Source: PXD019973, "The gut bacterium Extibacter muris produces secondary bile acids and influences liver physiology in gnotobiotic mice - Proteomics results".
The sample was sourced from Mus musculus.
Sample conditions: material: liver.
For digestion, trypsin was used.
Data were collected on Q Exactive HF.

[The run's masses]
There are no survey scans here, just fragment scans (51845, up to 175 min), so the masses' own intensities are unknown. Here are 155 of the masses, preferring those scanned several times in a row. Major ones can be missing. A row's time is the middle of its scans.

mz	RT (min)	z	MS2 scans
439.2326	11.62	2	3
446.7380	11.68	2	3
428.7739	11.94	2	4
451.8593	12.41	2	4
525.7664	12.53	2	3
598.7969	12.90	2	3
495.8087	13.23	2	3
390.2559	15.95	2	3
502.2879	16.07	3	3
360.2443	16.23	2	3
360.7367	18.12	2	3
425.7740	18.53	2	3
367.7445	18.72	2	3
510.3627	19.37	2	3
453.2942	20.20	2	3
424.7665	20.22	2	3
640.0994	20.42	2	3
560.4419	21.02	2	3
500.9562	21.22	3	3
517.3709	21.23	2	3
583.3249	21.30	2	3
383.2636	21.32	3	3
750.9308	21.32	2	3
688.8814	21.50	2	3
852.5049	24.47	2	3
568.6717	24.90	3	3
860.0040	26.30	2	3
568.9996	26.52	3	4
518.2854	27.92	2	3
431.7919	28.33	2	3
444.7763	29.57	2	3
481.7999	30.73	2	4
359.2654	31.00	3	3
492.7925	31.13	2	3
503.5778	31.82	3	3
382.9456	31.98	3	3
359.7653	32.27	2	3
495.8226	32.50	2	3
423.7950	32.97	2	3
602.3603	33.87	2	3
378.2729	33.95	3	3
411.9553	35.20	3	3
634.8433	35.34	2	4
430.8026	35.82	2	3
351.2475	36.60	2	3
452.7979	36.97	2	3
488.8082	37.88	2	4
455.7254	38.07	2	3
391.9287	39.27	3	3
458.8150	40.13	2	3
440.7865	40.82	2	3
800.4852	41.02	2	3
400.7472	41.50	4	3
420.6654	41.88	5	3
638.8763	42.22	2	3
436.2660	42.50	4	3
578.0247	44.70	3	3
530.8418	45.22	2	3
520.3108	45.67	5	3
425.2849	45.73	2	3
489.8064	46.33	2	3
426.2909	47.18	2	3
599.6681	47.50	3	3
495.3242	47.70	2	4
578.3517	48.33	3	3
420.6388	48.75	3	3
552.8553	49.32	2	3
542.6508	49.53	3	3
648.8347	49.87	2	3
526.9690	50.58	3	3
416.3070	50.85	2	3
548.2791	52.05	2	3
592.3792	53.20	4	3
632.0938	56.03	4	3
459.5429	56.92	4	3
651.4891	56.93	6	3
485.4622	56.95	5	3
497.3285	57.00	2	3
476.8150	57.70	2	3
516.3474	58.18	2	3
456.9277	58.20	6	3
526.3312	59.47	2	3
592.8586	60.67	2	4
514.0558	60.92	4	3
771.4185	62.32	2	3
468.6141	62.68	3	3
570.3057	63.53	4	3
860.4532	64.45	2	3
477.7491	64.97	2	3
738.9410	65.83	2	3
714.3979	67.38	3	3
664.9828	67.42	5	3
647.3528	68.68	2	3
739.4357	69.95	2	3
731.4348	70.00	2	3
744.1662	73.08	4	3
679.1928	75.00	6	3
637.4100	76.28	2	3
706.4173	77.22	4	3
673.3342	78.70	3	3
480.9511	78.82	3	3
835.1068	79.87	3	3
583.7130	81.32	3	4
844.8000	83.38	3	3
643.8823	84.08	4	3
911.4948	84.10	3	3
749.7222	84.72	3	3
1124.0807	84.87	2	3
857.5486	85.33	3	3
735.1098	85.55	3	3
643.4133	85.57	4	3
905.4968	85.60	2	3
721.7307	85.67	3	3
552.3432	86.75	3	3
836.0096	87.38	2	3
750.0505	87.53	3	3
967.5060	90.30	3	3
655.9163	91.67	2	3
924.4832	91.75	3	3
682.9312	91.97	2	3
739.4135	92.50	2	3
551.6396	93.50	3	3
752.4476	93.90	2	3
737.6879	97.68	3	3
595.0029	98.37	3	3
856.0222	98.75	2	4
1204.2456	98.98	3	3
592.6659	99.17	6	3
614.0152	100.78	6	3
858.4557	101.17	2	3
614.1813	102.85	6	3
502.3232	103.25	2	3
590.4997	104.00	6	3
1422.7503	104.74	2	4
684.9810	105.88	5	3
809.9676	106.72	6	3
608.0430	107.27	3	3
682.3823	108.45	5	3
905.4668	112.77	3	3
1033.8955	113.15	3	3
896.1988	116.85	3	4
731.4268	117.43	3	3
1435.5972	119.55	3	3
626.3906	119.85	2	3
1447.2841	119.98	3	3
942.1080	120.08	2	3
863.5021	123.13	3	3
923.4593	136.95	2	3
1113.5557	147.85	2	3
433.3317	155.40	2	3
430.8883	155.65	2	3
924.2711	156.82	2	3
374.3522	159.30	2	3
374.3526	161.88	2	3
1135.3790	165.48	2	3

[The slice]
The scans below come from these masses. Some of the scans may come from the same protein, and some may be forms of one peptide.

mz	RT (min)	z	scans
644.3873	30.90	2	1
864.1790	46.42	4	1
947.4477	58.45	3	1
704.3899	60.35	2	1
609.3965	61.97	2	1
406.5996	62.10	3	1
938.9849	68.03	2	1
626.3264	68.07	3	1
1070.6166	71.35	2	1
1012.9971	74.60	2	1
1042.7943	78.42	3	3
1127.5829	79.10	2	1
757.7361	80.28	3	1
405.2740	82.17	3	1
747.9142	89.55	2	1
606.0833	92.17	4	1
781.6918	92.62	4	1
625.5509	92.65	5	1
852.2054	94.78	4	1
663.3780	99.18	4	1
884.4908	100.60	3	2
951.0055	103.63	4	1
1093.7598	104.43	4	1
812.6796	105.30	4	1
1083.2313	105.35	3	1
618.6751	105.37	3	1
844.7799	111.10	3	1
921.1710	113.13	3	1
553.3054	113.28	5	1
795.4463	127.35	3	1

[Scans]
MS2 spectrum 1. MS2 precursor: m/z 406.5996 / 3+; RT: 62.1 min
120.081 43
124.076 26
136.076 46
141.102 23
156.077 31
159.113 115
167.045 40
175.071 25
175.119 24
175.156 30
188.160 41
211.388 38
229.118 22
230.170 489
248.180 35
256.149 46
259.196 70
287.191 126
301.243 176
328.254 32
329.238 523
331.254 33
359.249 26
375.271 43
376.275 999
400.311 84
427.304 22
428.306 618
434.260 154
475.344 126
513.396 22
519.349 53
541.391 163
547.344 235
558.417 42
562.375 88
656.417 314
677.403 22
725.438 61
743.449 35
What it could be:
* (+229.16)-VVLDSVK(+229.16): very high
Interpreted peaks: 376.275: y1, 428.306: b2, 329.238: b1, 230.170: whole tag, 656.417: b4, 301.243: a1, 541.391: b3, 475.344: y2, 562.375: y3, 400.311: a2, 725.438: b5-H2O, 743.449: b5, 359.249: y1-NH3, 229.118: int(LD), 513.396: a3, 677.403: y4

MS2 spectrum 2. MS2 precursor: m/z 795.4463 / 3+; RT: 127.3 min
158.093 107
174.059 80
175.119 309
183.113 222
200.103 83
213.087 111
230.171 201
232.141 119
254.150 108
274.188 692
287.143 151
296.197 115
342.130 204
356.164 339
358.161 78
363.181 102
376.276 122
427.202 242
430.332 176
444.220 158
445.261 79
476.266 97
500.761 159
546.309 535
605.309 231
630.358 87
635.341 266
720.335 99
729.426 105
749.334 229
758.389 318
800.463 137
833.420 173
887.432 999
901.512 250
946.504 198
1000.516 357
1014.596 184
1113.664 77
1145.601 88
What it could be:
* (+229.16)-NTTPDELLSAVLTAVLQDVR: very high
Interpreted peaks: 887.432: b6, 274.188: y2, 546.309: b3, 1000.516: b7, 758.389: b5, 175.119: y1, 901.512: y8, 342.130: int(PDE), 230.171: whole tag, 1014.596: y9, 800.463: y7, 213.087: int(PD), 158.093: y1-NH3, 729.426: y6, 630.358: y5, 445.261: b2, 358.161: int(DEL), 1113.664: y10

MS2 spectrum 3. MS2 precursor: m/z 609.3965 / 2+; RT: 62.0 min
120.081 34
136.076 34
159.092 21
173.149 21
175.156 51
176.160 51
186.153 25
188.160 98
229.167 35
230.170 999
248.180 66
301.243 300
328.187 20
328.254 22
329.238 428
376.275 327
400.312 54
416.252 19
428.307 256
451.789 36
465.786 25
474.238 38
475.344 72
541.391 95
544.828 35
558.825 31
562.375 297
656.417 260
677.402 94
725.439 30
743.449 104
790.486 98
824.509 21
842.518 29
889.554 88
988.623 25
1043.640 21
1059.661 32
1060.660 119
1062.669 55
The same neutral mass as scan 1, at another charge and at about the same time. Recurring here: scan 1's b2, b3, b4, b5, y1, y2, y3 and y4.
What it could be:
* (+229.16)-VVLDSVK(+229.16): very high
Interpreted peaks: 230.170: whole tag, 329.238: b1, 376.275: y1, 301.243: a1, 562.375: y3, 656.417: b4, 428.307: b2, 743.449: b5, 790.486: y5, 541.391: b3, 677.402: y4, 889.554: y6, 475.344: y2, 400.312: a2, 725.439: b5-H2O, 842.518: b6, 824.509: b6-H2O, 328.187: int(VLD)

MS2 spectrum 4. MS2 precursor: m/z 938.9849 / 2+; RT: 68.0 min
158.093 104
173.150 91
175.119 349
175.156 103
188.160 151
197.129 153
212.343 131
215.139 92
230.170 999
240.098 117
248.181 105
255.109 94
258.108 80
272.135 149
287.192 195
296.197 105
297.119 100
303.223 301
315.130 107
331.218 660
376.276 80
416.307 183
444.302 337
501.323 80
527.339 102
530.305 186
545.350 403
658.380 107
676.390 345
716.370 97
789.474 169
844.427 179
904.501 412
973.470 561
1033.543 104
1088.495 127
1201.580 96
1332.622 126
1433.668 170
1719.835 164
What it could be:
* (+229.16)-TITMLDEQGEQLNR: very high
Interpreted peaks: 230.170: whole tag, 331.218: b1, 973.470: y8, 904.501: b6, 545.350: b3, 175.119: y1, 676.390: b4, 444.302: b2, 303.223: a1, 530.305: y4, 416.307: a2, 844.427: y7, 1433.668: y12, 789.474: b5, 197.129: int(IT-H2O), 272.135: y2-NH3, 1088.495: y9, 1332.622: y11, 240.098: int(EQ-H2O), 658.380: b4-H2O, 315.130: int(EQG), 1033.543: b7, 158.093: y1-NH3, 527.339: b3-H2O, 297.119: int(EQG-H2O), 716.370: y6, 1201.580: y10, 215.139: int(IT), 258.108: int(EQ)

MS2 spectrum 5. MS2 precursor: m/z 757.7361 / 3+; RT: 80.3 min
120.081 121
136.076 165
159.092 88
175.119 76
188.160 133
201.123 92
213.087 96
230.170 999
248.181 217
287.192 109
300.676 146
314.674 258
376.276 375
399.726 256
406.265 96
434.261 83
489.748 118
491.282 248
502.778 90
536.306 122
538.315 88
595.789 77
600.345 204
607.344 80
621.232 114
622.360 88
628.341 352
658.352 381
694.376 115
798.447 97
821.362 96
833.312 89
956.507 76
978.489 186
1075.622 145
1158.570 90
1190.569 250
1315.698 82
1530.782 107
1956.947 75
What it could be:
* (+229.16)-GFGHIGIAVPDVYSAC(+57.02)K(+229.16), carrying a sodium ion in place of a proton (+21.982 Da) at an undetermined site: high
Interpreted peaks: 230.170: whole tag, 658.352: b11(2+), 376.276: y1, 628.341: b4, 314.674: b4(2+), 399.726: b6(2+), 1190.569: y8, 491.282: b3, 600.345: a4, 136.076: Imm-Y, 536.306: y2, 120.081: Imm-F, 694.376: y4, 287.192: b1, 1530.782: y12, 798.447: b6, 406.265: a2, 434.261: b2, 1315.698: b11, 607.344: y3, 595.789: y8(2+), 956.507: y6

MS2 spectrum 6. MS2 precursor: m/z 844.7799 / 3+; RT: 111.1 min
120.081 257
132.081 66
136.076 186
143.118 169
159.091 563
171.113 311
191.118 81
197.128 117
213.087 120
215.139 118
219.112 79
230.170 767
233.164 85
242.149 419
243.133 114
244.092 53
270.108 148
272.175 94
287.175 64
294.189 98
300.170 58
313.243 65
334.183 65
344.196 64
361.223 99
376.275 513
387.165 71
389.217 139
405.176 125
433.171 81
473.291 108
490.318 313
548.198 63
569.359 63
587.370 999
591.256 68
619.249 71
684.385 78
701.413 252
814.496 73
What it could be:
* GLAFIQDPDGYWIEILNPNK(+229.16): high
Interpreted peaks: 587.370: y3, 230.170: whole tag, 159.091: Imm-W, 376.275: y1, 242.149: b3, 490.318: y2, 171.113: b2, 120.081: Imm-F, 701.413: y4, 136.076: Imm-Y, 143.118: a2, 270.108: int(PDG), 389.217: b4, 213.087: int(DP), 215.139: int(IE-CO), 243.133: int(IE), 473.291: y2-NH3, 361.223: a4, 294.189: y3(2+), 272.175: int(WI-CO), 433.171: int(PDGY), 191.118: int(AF-CO), 219.112: int(AF), 684.385: y4-NH3, 814.496: y5, 619.249: int(PDGYW), 569.359: y3-H2O, 300.170: int(WI), 244.092: int(QD)

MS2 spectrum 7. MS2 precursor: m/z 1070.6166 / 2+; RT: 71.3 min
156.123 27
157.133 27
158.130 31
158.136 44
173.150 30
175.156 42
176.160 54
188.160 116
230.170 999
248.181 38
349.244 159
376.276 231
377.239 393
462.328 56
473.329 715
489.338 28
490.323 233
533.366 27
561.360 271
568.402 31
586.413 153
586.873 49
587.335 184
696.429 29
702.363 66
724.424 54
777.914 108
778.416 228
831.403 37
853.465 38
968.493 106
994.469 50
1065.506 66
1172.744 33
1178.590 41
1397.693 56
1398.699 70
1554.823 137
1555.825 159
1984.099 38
What it could be:
* (+229.16)-FLAYEDK(+229.16)NDIPK(+229.16): very high
Interpreted peaks: 230.170: whole tag, 473.329: y2, 377.239: b1, 561.360: b3, 490.323: b2, 376.276: y1, 587.335: int(DK(+229.16)N), 349.244: a1, 1555.825: b9 M+1, 586.413: y3, 1554.823: b9, 777.914: b9(2+), 968.493: b6, 702.363: int(DK(+229.16)ND), 462.328: a2, 724.424: b4, 586.873: y6(2+), 853.465: b5, 1172.744: y6, 568.402: y3-H2O, 696.429: a4, 533.366: a3

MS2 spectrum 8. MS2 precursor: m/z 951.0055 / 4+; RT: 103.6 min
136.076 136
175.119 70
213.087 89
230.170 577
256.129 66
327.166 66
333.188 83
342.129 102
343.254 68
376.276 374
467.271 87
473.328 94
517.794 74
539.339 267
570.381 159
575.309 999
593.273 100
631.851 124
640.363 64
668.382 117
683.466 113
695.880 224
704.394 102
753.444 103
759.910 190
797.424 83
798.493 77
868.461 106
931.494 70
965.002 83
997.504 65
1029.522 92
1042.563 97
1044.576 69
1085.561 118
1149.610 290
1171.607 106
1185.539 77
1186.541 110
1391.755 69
What it could be:
* (+229.16)-RLEAAYTDLQQILESEK(+229.16)DLEEAEEYK(+229.16): very high
Interpreted peaks: 575.309: b8(2+), 230.170: whole tag, 376.276: y1, 1149.610: b8, 539.339: y2, 695.880: b10(2+), 759.910: b11(2+), 136.076: Imm-Y, 631.851: b9(2+), 1085.561: y14(2+), 668.382: y3, 868.461: y5, 753.444: b5-NH3, 467.271: b6(2+), 797.424: y4, 517.794: b7(2+), 997.504: y6

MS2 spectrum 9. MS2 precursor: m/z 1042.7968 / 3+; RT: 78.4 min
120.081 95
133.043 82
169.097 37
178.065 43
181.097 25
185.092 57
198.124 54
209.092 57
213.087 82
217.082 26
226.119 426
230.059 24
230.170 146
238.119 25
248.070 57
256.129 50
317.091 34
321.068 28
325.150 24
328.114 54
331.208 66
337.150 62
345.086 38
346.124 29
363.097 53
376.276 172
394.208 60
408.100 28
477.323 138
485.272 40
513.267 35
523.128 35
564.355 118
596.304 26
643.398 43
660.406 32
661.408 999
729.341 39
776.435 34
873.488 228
What it could be:
* (+42.01)-AEPQPASSGLTDETAFSC(+57.02)C(+57.02)SDPDPSTK(+229.16): low
Interpreted peaks: 661.408: y4, 226.119: int(PQ), 873.488: y6, 376.276: y1, 230.170: whole tag, 477.323: y2, 564.355: y3, 120.081: Imm-F, 133.043: Imm-C(cam), 213.087: int(DP), 331.208: y4(2+), 394.208: int(PQPA), 185.092: int(PS), 248.070: int(SC(+57.02)), 198.124: int(PQ-CO), 328.114: int(DPD), 363.097: int(C(+57.02)SD), 256.129: int(PAS), 643.398: y4-H2O, 345.086: int(C(+57.02)SD-H2O), 169.097: int(PA), 523.128: int(C(+57.02)C(+57.02)SD), 513.267: int(PASSGL), 776.435: y5, 346.124: int(TDE), 408.100: int(SC(+57.02)C(+57.02)), 321.068: int(C(+57.02)C(+57.02)), 217.082: int(TD), 238.119: int(PAS-H2O), 230.059: int(SC(+57.02)-H2O)

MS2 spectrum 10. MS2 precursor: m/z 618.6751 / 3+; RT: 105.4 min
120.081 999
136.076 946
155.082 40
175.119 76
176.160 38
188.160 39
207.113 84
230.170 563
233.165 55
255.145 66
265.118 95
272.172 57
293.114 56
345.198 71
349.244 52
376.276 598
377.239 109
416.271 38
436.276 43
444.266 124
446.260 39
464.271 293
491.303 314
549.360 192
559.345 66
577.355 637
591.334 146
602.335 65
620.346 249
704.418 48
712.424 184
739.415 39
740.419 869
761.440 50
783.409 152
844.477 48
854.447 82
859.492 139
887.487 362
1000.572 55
What it could be:
* (+229.16)-FSLYFLAYEDK(+229.16): very high
Interpreted peaks: 120.081: Imm-F, 136.076: Imm-Y, 740.419: b4, 577.355: b3, 376.276: y1, 230.170: whole tag, 887.487: b5, 491.303: y2, 464.271: b2, 620.346: y3, 549.360: a3, 712.424: a4, 783.409: y4, 859.492: a5, 377.239: b1, 265.118: int(YE-CO), 854.447: y5, 559.345: b3-H2O, 602.335: y3-H2O, 293.114: int(YE), 1000.572: b6, 349.244: a1, 436.276: a2, 446.260: b2-H2O

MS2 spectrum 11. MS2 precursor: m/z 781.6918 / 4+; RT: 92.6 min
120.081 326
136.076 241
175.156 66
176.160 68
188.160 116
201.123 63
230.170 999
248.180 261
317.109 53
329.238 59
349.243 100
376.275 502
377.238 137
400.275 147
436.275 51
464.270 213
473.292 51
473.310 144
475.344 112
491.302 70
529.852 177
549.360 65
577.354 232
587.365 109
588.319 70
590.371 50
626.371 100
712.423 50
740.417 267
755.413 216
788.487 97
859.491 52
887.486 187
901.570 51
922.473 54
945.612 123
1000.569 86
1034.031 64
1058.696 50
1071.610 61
Against scan 10, this peptide measures about 1269.73 Da heavier. Recurring here: scan 10's b1, b2, b3, b4, b5, b6, y1 and y2.
What it could be:
* (+229.16)-FSLYFLAYEDK(+229.16)N(+0.98)DIPK(+229.16)DK(+229.16): moderate
* (+229.16)-FSLYFLAYEDK(+229.16)NDIPK(+229.16)DK(+229.16) as its M+1 isotope: very low
Interpreted peaks (best match): 230.170: whole tag, 376.275: y1, 120.081: Imm-F, 740.417: b4, 136.076: Imm-Y, 577.354: b3, 464.270: b2, 887.486: b5, 529.852: y5(2+), 473.310: y4(2+), 377.238: b1, 945.612: y4, 587.365: y6(2+), 349.243: a1, 1000.569: b6, 491.302: y2, 588.319: int(DK(+229.16)N(+0.98)), 549.360: a3, 201.123: int(SL), 1071.610: b7, 859.491: a5, 436.275: a2, 473.292: y2-H2O, 1058.696: y5, 712.423: a4

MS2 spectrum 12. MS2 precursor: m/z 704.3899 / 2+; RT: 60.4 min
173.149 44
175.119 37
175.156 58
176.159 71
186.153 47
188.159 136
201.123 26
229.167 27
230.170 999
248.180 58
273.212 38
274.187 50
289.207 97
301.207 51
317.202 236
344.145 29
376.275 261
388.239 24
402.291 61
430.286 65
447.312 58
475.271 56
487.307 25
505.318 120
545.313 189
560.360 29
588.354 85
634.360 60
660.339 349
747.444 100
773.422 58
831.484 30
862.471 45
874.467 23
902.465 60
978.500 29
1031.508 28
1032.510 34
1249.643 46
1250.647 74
What it could be:
* (+229.16)-SIDDLEEK(+229.16) as its M+1 isotope: high
Interpreted peaks: 230.170: whole tag, 660.339: b4, 376.275: y1, 317.202: b1, 545.313: b3, 505.318: y2, 747.444: y4, 289.207: a1, 430.286: b2, 402.291: a2, 902.465: b6, 634.360: y3, 773.422: b5, 862.471: y5, 1032.510: b7 M+1, 344.145: int(IDD), 1031.508: b7, 487.307: y2-H2O, 874.467: a6

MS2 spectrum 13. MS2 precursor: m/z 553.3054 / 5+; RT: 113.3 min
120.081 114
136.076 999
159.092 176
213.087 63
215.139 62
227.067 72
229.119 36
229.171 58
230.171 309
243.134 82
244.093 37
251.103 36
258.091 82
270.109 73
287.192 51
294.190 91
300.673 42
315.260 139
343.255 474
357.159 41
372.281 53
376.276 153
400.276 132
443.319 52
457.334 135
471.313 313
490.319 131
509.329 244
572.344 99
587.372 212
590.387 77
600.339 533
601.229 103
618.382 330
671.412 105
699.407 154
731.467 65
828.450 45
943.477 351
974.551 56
What it could be:
* (+229.16)-GLAFIQDPDGYWIEILNPNK(+229.16) as its M+1 isotope: high
Interpreted peaks: 136.076: Imm-Y, 943.477: y14-NH3(2+), 618.382: b4, 471.313: b3, 230.171: whole tag, 587.372: y3, 159.092: Imm-W, 376.276: y1, 400.276: b2, 490.319: y2, 120.081: Imm-F, 294.190: y3(2+), 243.134: int(IE), 590.387: a4, 270.109: int(PDG), 731.467: b5, 213.087: int(DP), 215.139: int(IE-CO), 974.551: b7, 372.281: a2, 443.319: a3, 287.192: b1, 244.093: int(QD)

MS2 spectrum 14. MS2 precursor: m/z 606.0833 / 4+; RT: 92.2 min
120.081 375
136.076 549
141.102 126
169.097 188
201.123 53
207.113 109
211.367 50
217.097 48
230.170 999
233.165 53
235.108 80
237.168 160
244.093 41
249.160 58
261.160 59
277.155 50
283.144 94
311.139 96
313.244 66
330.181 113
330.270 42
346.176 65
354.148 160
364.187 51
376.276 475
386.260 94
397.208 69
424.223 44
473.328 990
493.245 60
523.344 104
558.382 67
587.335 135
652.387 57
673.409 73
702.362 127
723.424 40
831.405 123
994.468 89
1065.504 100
What it could be:
* FSLYFLAYEDK(+229.16)NDIPK(+229.16): low
Interpreted peaks: 230.170: whole tag, 473.328: y2, 136.076: Imm-Y, 376.276: y1, 120.081: Imm-F, 237.168: y2(2+), 587.335: int(DK(+229.16)N), 702.362: int(DK(+229.16)ND), 330.181: b3-H2O, 207.113: a2, 311.139: int(YF), 283.144: int(YF-CO), 235.108: b2, 346.176: int(SLY-H2O), 493.245: b4-H2O, 261.160: int(FL), 249.160: int(LY-CO), 201.123: int(SL), 233.165: int(FL-CO), 364.187: int(SLY), 277.155: int(LY), 217.097: b2-H2O, 424.223: int(LYF)

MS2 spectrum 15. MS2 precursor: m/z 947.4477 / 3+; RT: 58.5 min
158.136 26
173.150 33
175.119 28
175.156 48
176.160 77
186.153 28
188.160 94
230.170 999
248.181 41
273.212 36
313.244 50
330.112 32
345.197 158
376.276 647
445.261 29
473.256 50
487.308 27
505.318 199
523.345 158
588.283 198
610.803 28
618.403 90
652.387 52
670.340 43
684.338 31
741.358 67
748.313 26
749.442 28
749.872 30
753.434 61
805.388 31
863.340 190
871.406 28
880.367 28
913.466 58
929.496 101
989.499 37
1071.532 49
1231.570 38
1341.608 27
What it could be:
* (+229.16)-DQDC(+57.02)DK(+229.16)FNQC(+57.02)GTC(+57.02)TEFK(+229.16): very high
Interpreted peaks: 230.170: whole tag, 376.276: y1, 588.283: b3, 863.340: b5, 345.197: b1, 523.345: y2, 741.358: b8(2+), 753.434: y4, 913.466: y5, 652.387: y3, 473.256: b2, 1071.532: y7, 1231.570: y8, 989.499: y12(2+), 684.338: b7(2+), 805.388: b9(2+), 445.261: a2, 610.803: b6(2+), 1341.608: y9-H2O, 748.313: b4

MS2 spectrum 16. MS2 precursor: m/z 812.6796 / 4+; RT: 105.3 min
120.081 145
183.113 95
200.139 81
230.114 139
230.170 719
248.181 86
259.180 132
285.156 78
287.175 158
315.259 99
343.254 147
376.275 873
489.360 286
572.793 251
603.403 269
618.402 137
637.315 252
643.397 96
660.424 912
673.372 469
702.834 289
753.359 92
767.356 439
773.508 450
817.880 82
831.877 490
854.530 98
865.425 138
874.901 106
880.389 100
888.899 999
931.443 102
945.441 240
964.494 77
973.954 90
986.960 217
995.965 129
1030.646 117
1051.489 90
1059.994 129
What it could be:
* (+229.16)-ITNDAREDEMEENLTQVGSILGNLK(+229.16): very high
Interpreted peaks: 888.899: b13(2+), 660.424: y4, 376.275: y1, 230.170: whole tag, 831.877: b12(2+), 673.372: b4, 773.508: y5, 767.356: b11(2+), 702.834: b10(2+), 489.360: y2, 603.403: y3, 637.315: b9(2+), 572.793: b8(2+), 945.441: b14(2+), 986.960: b15-H2O(2+), 343.254: b1, 230.114: int(TQ), 1059.994: b16(2+), 995.965: b15(2+), 1030.646: y8, 880.389: b13-NH3(2+), 315.259: a1, 643.397: y4-NH3, 1051.489: b16-NH3(2+), 285.156: int(QVG)

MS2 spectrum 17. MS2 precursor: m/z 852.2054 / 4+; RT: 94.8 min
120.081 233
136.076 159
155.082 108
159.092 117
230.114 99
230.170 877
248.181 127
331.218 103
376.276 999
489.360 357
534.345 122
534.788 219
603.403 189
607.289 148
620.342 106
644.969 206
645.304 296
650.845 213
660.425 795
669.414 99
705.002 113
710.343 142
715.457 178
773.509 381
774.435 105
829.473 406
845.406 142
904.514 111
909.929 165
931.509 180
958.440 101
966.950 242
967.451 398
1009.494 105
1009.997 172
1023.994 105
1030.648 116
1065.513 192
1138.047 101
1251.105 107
What it could be:
* (+229.16)-RITNDAREDEMEENLTQVGSILGNLK(+229.16) as its M+2 isotope: high
Interpreted peaks: 376.276: y1, 230.170: whole tag, 660.425: y4, 829.473: b5, 967.451: b14(2+) M+1, 773.509: y5, 489.360: y2, 645.304: b14(3+) M+1, 966.950: b14(2+), 650.845: b9(2+), 644.969: b14(3+), 1065.513: b16-NH3(2+), 603.403: y3, 909.929: b13(2+), 845.406: b12(2+), 1030.648: y8, 958.440: b14-NH3(2+), 1138.047: b17(2+), 230.114: int(TQ)

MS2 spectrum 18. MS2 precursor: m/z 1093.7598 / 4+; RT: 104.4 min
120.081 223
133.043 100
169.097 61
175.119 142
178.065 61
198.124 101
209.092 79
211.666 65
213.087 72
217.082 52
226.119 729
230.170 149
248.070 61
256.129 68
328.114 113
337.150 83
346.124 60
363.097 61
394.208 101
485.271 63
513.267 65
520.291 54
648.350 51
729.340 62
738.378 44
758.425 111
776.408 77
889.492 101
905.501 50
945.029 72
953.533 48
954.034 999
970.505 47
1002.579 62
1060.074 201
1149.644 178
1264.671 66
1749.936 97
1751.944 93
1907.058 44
What it could be:
* (+42.01)-AEPQPASSGLTDETAFSC(+57.02)C(+57.02)SDPDPSTK(+229.16)DFLLQQTMLR: high
Interpreted peaks: 954.034: y14(2+), 226.119: int(PQ), 120.081: Imm-F, 1060.074: y16(2+), 1149.644: y9, 230.170: whole tag, 175.119: y1, 328.114: int(DPD), 758.425: int(PSTK(+229.16)D), 394.208: int(PQPA), 889.492: y7, 198.124: int(PQ-CO), 133.043: Imm-C(cam), 776.408: y6, 213.087: int(DP), 945.029: y14-H2O(2+), 256.129: int(PAS), 1264.671: y10, 513.267: int(PASSGL), 1002.579: y8, 363.097: int(C(+57.02)SD), 169.097: int(PA), 248.070: int(SC(+57.02)), 346.124: int(TDE), 520.291: y4, 217.082: int(TD), 648.350: y5, 905.501: y13(2+), 1907.058: y14

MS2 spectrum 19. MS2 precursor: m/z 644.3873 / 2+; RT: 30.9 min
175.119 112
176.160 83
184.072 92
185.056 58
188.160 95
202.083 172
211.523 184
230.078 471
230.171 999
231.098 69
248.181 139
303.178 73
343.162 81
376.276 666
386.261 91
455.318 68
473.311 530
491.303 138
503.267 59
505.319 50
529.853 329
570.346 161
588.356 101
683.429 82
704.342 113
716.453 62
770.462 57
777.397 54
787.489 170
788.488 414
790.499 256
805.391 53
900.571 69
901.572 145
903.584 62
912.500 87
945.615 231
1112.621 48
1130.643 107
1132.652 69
What it could be:
* NDIPK(+229.16)DK(+229.16): high
Interpreted peaks: 230.171: whole tag, 376.276: y1, 473.311: y4(2+), 230.078: b2, 529.853: y5(2+), 945.615: y4, 202.083: a2, 570.346: int(PK(+229.16)D), 491.303: y2, 912.500: b6, 683.429: int(DIPK(+229.16)), 343.162: b3

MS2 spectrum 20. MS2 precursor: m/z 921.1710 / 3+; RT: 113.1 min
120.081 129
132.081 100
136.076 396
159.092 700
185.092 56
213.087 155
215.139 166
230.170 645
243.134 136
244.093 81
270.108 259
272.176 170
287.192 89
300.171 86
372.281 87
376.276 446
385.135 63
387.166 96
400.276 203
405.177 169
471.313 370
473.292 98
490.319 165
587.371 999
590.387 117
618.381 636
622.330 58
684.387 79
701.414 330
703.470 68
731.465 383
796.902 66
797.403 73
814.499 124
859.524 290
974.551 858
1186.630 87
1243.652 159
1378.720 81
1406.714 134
Against scan 6, this peptide measures about 229.17 Da heavier. Recurring here: that scan's y1, y2, y3, y4 and y5. Shifted by that mass: that scan's b2 to 400.276, b3 to 471.313, b4 to 618.381.
What it could be:
* (+229.16)-GLAFIQDPDGYWIEILNPNK(+229.16): very high
Interpreted peaks: 587.371: y3, 974.551: b7, 159.092: Imm-W, 230.170: whole tag, 618.381: b4, 376.276: y1, 136.076: Imm-Y, 731.465: b5, 471.313: b3, 701.414: y4, 859.524: b6, 270.108: int(PDG), 400.276: b2, 272.176: int(WI-CO), 215.139: int(IE-CO), 490.319: y2, 1243.652: b10, 213.087: int(DP), 243.134: int(IE), 1406.714: b11, 120.081: Imm-F, 814.499: y5, 590.387: a4, 473.292: y2-NH3, 287.192: b1, 1186.630: b9, 372.281: a2, 300.171: int(WI), 1378.720: a11, 244.093: int(QD), 684.387: y4-NH3, 703.470: a5, 385.135: int(DPDG), 185.092: int(DP-CO)

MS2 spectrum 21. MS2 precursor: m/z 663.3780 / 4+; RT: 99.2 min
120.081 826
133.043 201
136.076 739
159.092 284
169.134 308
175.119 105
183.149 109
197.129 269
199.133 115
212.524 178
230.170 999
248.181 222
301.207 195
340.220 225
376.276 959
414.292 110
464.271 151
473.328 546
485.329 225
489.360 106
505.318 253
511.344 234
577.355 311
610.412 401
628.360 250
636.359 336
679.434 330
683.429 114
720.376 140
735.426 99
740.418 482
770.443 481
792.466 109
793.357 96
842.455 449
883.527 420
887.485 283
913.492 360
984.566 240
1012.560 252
Relative to scan 7, this peptide measures about 510.26 Da heavier. The peaks in common include that scan's y1 and y2. Shifted by that mass: scan 7's b1 to 887.485 (b5 here).
What it could be:
* (+229.16)-FSLYFLAYEDK(+229.16)NDIPK(+229.16): high
Interpreted peaks: 230.170: whole tag, 376.276: y1, 120.081: Imm-F, 136.076: Imm-Y, 473.328: y2, 740.418: b4, 577.355: b3, 887.485: b5, 464.271: b2, 683.429: y4-H2O

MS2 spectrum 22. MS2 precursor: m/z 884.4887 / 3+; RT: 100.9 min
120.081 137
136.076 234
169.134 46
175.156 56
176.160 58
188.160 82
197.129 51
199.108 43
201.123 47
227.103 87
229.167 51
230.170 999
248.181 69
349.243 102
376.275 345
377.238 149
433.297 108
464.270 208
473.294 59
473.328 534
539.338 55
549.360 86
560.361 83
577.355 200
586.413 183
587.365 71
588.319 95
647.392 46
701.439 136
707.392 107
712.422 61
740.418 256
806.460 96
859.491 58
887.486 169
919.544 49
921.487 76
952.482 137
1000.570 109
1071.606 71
Relative to scan 21, the neutral mass is about 0.96 Da heavier. The peaks in common include scan 21's b2, b3, b4, b5, y1 and y2.
What it could be:
* (+229.16)-FSLYFLAYEDK(+229.16)N(+0.98)DIPK(+229.16): very high
Interpreted peaks: 230.170: whole tag, 473.328: y2, 376.275: y1, 740.418: b4, 136.076: Imm-Y, 464.270: b2, 577.355: b3, 586.413: y3, 887.486: b5, 377.238: b1, 120.081: Imm-F, 701.439: y4, 1000.570: b6, 349.243: a1, 588.319: int(DK(+229.16)N(+0.98)), 549.360: a3, 587.365: y6(2+), 1071.606: b7, 712.422: a4, 473.294: int(DK(+229.16)), 859.491: a5, 201.123: int(SL)

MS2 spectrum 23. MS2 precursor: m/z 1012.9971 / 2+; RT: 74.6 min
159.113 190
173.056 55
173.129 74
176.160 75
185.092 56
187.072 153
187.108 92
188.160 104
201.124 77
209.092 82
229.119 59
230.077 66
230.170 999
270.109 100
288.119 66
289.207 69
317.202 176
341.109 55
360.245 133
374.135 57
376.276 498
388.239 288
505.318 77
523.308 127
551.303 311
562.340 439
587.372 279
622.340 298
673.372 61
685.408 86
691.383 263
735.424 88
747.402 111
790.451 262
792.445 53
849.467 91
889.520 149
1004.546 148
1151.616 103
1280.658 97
What it could be:
* SVGDGETVEFDVVEGEK(+229.16): very high
Interpreted peaks: 230.170: whole tag, 376.276: y1, 562.340: y3, 691.383: y4, 790.451: y5, 159.113: a2, 889.520: y6, 1004.546: y7, 1151.616: y8, 270.109: int(GET-H2O), 1280.658: y9, 187.108: b2, 505.318: y2, 288.119: int(GET), 230.077: int(GDG), 673.372: y4-H2O

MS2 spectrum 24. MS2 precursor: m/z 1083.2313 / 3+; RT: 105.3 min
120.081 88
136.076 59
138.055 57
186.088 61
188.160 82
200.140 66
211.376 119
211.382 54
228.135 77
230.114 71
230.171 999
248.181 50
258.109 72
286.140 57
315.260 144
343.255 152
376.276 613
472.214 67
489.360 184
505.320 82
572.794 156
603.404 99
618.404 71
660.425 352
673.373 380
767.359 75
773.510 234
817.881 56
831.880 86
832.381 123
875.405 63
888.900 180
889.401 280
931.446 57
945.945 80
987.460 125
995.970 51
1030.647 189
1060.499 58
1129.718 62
Same neutral mass as scan 16, in a different charge state and at about the same time. Recurring here: scan 16's b13(2+), b15(2+), y1, y2, y3, y4, y5 and y8.
What it could be:
* (+229.16)-ITNDAREDEMEENLTQVGSILGNLK(+229.16): very high
Interpreted peaks: 230.171: whole tag, 376.276: y1, 673.373: b4, 660.425: y4, 889.401: b13(2+) M+1, 773.510: y5, 1030.647: y8, 489.360: y2, 888.900: b13(2+), 572.794: b8(2+), 343.255: b1, 315.260: a1, 987.460: b15-NH3(2+), 832.381: b12(2+) M+1, 603.404: y3, 831.880: b12(2+), 228.135: int(NL), 767.359: b11(2+), 230.114: int(TQ), 472.214: int(DARE), 200.140: int(NL-CO), 1129.718: y9, 995.970: b15(2+)

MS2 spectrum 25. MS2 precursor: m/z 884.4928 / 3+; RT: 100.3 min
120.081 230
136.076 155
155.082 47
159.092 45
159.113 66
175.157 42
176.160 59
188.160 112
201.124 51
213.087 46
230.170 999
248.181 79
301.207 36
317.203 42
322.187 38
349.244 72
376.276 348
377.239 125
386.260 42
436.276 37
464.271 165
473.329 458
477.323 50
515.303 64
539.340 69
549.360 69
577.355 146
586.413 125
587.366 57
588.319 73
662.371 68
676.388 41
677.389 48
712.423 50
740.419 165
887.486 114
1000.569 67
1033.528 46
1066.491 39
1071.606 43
The same precursor as scan 22. Recurring here: that scan's b4, b5, b6, b7, y1, y2, y3 and y6(2+).
What it could be:
* (+229.16)-FSLYFLAYEDK(+229.16)N(+0.98)DIPK(+229.16): high
Interpreted peaks: 230.170: whole tag, 473.329: y2, 376.276: y1, 120.081: Imm-F, 740.419: b4, 464.271: b2, 136.076: Imm-Y, 577.355: b3, 586.413: y3, 377.239: b1, 887.486: b5, 588.319: int(DK(+229.16)N(+0.98)), 349.244: a1, 549.360: a3, 1000.569: b6, 587.366: y6(2+), 201.124: int(SL), 712.423: a4, 1033.528: b13(2+), 1071.606: b7, 436.276: a2

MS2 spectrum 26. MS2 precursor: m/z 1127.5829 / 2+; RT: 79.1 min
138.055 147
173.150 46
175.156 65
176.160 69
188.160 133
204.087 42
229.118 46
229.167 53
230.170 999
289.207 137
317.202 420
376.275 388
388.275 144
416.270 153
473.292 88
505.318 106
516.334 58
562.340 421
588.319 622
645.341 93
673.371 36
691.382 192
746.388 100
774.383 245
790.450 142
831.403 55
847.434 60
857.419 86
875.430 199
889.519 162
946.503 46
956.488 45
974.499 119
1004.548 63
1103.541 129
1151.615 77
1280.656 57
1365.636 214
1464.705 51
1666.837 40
Relative to scan 23, the neutral mass is about 229.17 Da heavier. Recurring here: scan 23's y2, y3, y4, y5, y6, y7, y8 and y9. Shifted by that mass: scan 23's b2 to 416.270.
What it could be:
* (+229.16)-SVGDGETVEFDVVEGEK(+229.16): very high
Interpreted peaks: 230.170: whole tag, 588.319: b4, 562.340: y3, 317.202: b1, 376.275: y1, 774.383: b6, 1365.636: b11, 875.430: b7, 691.382: y4, 889.519: y6, 416.270: b2, 388.275: a2, 790.450: y5, 289.207: a1, 1103.541: b9, 974.499: b8, 505.318: y2, 746.388: a6, 645.341: b5, 473.292: b3, 857.419: b7-H2O, 1151.615: y8, 1004.548: y7, 847.434: a7, 1280.656: y9, 1464.705: b12, 946.503: a8, 229.118: int(VE), 956.488: b8-H2O, 1666.837: y13, 673.371: y4-H2O

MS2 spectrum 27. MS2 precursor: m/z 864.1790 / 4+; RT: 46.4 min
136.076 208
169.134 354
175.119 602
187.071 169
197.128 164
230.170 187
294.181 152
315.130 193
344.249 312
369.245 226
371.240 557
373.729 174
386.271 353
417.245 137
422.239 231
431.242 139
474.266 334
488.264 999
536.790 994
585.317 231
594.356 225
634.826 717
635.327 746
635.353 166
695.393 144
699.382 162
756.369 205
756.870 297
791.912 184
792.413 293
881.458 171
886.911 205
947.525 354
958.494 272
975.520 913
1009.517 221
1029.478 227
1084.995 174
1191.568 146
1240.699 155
What it could be:
* (+229.16)-RPQYSNPPVQGEVMEGADNQGAGEQGRPVR as its M+1 isotope: high
Interpreted peaks: 488.264: b6(2+), 536.790: b7(2+), 975.520: b6, 635.327: y12(2+) M+1, 634.826: y12(2+), 175.119: y1, 371.240: y3, 947.525: a6, 169.134: int(PV-CO), 386.271: b1, 756.870: y15(2+) M+1, 792.413: b12(2+) M+1, 958.494: b6-NH3, 585.317: b8(2+), 422.239: b5-H2O(2+), 594.356: b3-NH3, 1009.517: y10-NH3, 136.076: Imm-Y, 756.369: y15(2+), 315.130: int(QGE), 230.170: whole tag, 791.912: b12(2+), 881.458: y8-NH3, 187.071: int(GE), 197.128: int(PV), 294.181: int(PPV), 695.393: y6-NH3, 431.242: b5(2+)

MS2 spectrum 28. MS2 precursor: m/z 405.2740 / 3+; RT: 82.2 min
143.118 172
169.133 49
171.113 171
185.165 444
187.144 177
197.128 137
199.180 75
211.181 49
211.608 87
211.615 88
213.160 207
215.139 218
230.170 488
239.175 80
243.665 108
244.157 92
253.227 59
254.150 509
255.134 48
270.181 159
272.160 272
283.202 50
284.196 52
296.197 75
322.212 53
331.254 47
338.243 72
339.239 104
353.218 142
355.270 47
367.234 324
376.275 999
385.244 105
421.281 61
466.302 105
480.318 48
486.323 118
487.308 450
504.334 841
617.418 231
What it could be:
* VLGLTLLQK(+229.16): very high
Interpreted peaks: 376.275: y1, 504.334: y2, 254.150: int(GLT-H2O), 230.170: whole tag, 487.308: y2-NH3, 185.165: a2, 272.160: int(GLT), 617.418: y3, 215.139: int(LT), 213.160: b2, 187.144: int(LT-CO), 143.118: int(LG-CO), 171.113: int(LG), 270.181: b3, 197.128: int(LT-H2O), 486.323: y2-H2O, 466.302: b5-H2O, 385.244: int(LGLT), 244.157: y2-NH3(2+), 284.196: int(LGL)

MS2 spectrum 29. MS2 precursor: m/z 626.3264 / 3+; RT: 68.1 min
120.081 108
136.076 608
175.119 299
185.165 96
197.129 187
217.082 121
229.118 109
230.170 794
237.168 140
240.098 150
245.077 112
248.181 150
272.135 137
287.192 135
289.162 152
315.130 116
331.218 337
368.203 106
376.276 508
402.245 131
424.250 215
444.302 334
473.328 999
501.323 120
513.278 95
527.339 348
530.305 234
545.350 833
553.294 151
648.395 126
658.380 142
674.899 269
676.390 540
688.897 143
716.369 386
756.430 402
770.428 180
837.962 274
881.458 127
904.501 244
Same neutral mass as scan 4, at another charge and at about the same time. Recurring here: that scan's b1, b2, b3, b4, b6, y1, y4 and y6.
What it could be:
* (+229.16)-TITMLDEQGEQLNR: very high
Interpreted peaks: 545.350: b3, 230.170: whole tag, 676.390: b4, 716.369: y6, 527.339: b3-H2O, 331.218: b1, 444.302: b2, 175.119: y1, 904.501: b6, 530.305: y4, 289.162: y2, 658.380: b4-H2O, 272.135: y2-NH3, 402.245: y3, 648.395: a4, 315.130: int(EQG), 513.278: y4-NH3

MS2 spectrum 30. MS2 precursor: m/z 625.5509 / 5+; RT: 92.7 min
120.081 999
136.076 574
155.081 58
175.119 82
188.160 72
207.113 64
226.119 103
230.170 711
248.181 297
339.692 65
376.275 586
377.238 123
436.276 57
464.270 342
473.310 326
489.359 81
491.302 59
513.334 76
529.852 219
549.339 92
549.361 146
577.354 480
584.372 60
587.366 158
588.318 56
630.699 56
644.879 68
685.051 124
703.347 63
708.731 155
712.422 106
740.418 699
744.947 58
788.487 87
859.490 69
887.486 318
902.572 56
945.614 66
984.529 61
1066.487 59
Relative to scan 25, the neutral mass is about 472.26 Da heavier. Recurring here: that scan's b1, b2, b3, b4, b5 and y1.
What it could be:
* (+229.16)-FSLYFLAYEDK(+229.16)N(+0.98)DIPK(+229.16)DK(+229.16): high
Interpreted peaks: 120.081: Imm-F, 230.170: whole tag, 740.418: b4, 376.275: y1, 136.076: Imm-Y, 577.354: b3, 464.270: b2, 473.310: y4(2+), 887.486: b5, 529.852: y5(2+), 587.366: y6(2+), 708.731: y12(3+), 549.361: a3, 685.051: y11(3+), 377.238: b1, 712.422: a4, 549.339: y8(3+), 859.490: a5, 644.879: y7(2+), 945.614: y4, 703.347: int(DK(+229.16)N(+0.98)D), 491.302: y2, 436.276: a2, 588.318: int(DK(+229.16)N(+0.98)), 630.699: y10(3+)

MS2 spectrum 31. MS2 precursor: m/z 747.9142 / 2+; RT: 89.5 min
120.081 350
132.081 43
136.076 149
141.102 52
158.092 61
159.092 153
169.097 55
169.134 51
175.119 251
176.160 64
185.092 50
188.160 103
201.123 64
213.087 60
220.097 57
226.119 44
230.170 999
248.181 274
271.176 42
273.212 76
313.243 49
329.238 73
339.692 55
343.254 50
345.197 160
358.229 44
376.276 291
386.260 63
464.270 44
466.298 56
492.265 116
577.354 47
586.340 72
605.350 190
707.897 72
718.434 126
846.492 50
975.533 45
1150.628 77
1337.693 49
What it could be:
* (+229.16)-DFLLQQ(+0.98)TMLR: high
Interpreted peaks: 230.170: whole tag, 120.081: Imm-F, 175.119: y1, 605.350: b3, 345.197: b1, 718.434: b4, 492.265: b2, 1150.628: y9, 158.092: y1-NH3, 846.492: b5, 577.354: a3, 975.533: b6, 464.270: a2, 271.176: y2-NH3

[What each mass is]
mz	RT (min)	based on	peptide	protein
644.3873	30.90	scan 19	NDIPK(+229.16)DK(+229.16)	Glo1
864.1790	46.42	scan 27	(+229.16)-RPQYSNPPVQGEVMEGADNQGAGEQGRPVR as its M+1 isotope	Ybx1
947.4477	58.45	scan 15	(+229.16)-DQDC(+57.02)DK(+229.16)FNQC(+57.02)GTC(+57.02)TEFK(+229.16)	Ctsz
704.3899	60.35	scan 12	(+229.16)-SIDDLEEK(+229.16) as its M+1 isotope	a variant or close relative of Tpm1
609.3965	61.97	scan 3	(+229.16)-VVLDSVK(+229.16)	Tbca
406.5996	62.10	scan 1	(+229.16)-VVLDSVK(+229.16)	Tbca
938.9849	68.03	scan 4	(+229.16)-TITMLDEQGEQLNR	Snap23
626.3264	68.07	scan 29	(+229.16)-TITMLDEQGEQLNR	Snap23
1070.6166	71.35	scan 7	(+229.16)-FLAYEDK(+229.16)NDIPK(+229.16)	Glo1
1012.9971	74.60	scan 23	SVGDGETVEFDVVEGEK(+229.16)	Ybx1 (or a close relative)
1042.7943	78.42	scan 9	(+42.01)-AEPQPASSGLTDETAFSC(+57.02)C(+57.02)SDPDPSTK(+229.16) (uncertain)	Glo1, if the peptide is right
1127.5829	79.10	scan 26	(+229.16)-SVGDGETVEFDVVEGEK(+229.16)	Ybx1 (or a close relative)
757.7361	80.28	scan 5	(+229.16)-GFGHIGIAVPDVYSAC(+57.02)K(+229.16) and a sodium ion in place of a proton (+21.982 Da), position not fixed by the fragments	Glo1
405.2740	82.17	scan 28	VLGLTLLQK(+229.16)	Glo1
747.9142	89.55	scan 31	(+229.16)-DFLLQQ(+0.98)TMLR	Glo1
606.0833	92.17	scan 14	FSLYFLAYEDK(+229.16)NDIPK(+229.16) (uncertain)	Glo1, if the peptide is right
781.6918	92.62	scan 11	(+229.16)-FSLYFLAYEDK(+229.16)N(+0.98)DIPK(+229.16)DK(+229.16) (uncertain)	Glo1
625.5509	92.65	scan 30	(+229.16)-FSLYFLAYEDK(+229.16)N(+0.98)DIPK(+229.16)DK(+229.16)	Glo1
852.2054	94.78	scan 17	(+229.16)-RITNDAREDEMEENLTQVGSILGNLK(+229.16) as its M+2 isotope	Snap23
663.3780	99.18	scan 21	(+229.16)-FSLYFLAYEDK(+229.16)NDIPK(+229.16)	Glo1
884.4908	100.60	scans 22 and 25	(+229.16)-FSLYFLAYEDK(+229.16)N(+0.98)DIPK(+229.16)	Glo1
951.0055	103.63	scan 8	(+229.16)-RLEAAYTDLQQILESEK(+229.16)DLEEAEEYK(+229.16)	Tbca
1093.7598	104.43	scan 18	(+42.01)-AEPQPASSGLTDETAFSC(+57.02)C(+57.02)SDPDPSTK(+229.16)DFLLQQTMLR	Glo1
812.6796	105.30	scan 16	(+229.16)-ITNDAREDEMEENLTQVGSILGNLK(+229.16)	Snap23
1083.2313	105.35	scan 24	(+229.16)-ITNDAREDEMEENLTQVGSILGNLK(+229.16)	Snap23
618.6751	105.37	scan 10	(+229.16)-FSLYFLAYEDK(+229.16)	Glo1
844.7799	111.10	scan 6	GLAFIQDPDGYWIEILNPNK(+229.16)	Glo1
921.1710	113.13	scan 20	(+229.16)-GLAFIQDPDGYWIEILNPNK(+229.16)	Glo1
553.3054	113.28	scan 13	(+229.16)-GLAFIQDPDGYWIEILNPNK(+229.16) as its M+1 isotope	Glo1
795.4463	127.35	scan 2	(+229.16)-NTTPDELLSAVLTAVLQDVR	Acaa1a

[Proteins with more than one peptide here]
- Scans 1, 3 and 8: 2 peptides of Tubulin-specific chaperone A (Tbca, P48428). These scans cover residues 70-95 and 99-105 of its 108 residues.
- Scans 4, 16, 17, 24 and 29: 3 peptides of Synaptosomal-associated protein 23 (Snap23, O09044). These scans cover residues 41-54 and 141-166 of its 210 residues.
- Scans 5, 6, 7, 10, 11, 13, 18, 19, 20, 21, 22, 25, 28, 30 and 31: 10 peptides of Lactoylglutathione lyase (Glo1, Q9CPU0). These scans cover residues 2-38, 52-60, 68-85, 124-140 and 160-179 of its 184 residues. Scans 9 and 14 may belong here too.
- Scans 23, 26 and 27: 2 peptides of Y-box-binding protein 1 (Ybx1, P62960). These scans cover residues 100-116 and 203-232 of its 322 residues. 1 of the peptides could also come from a close relative.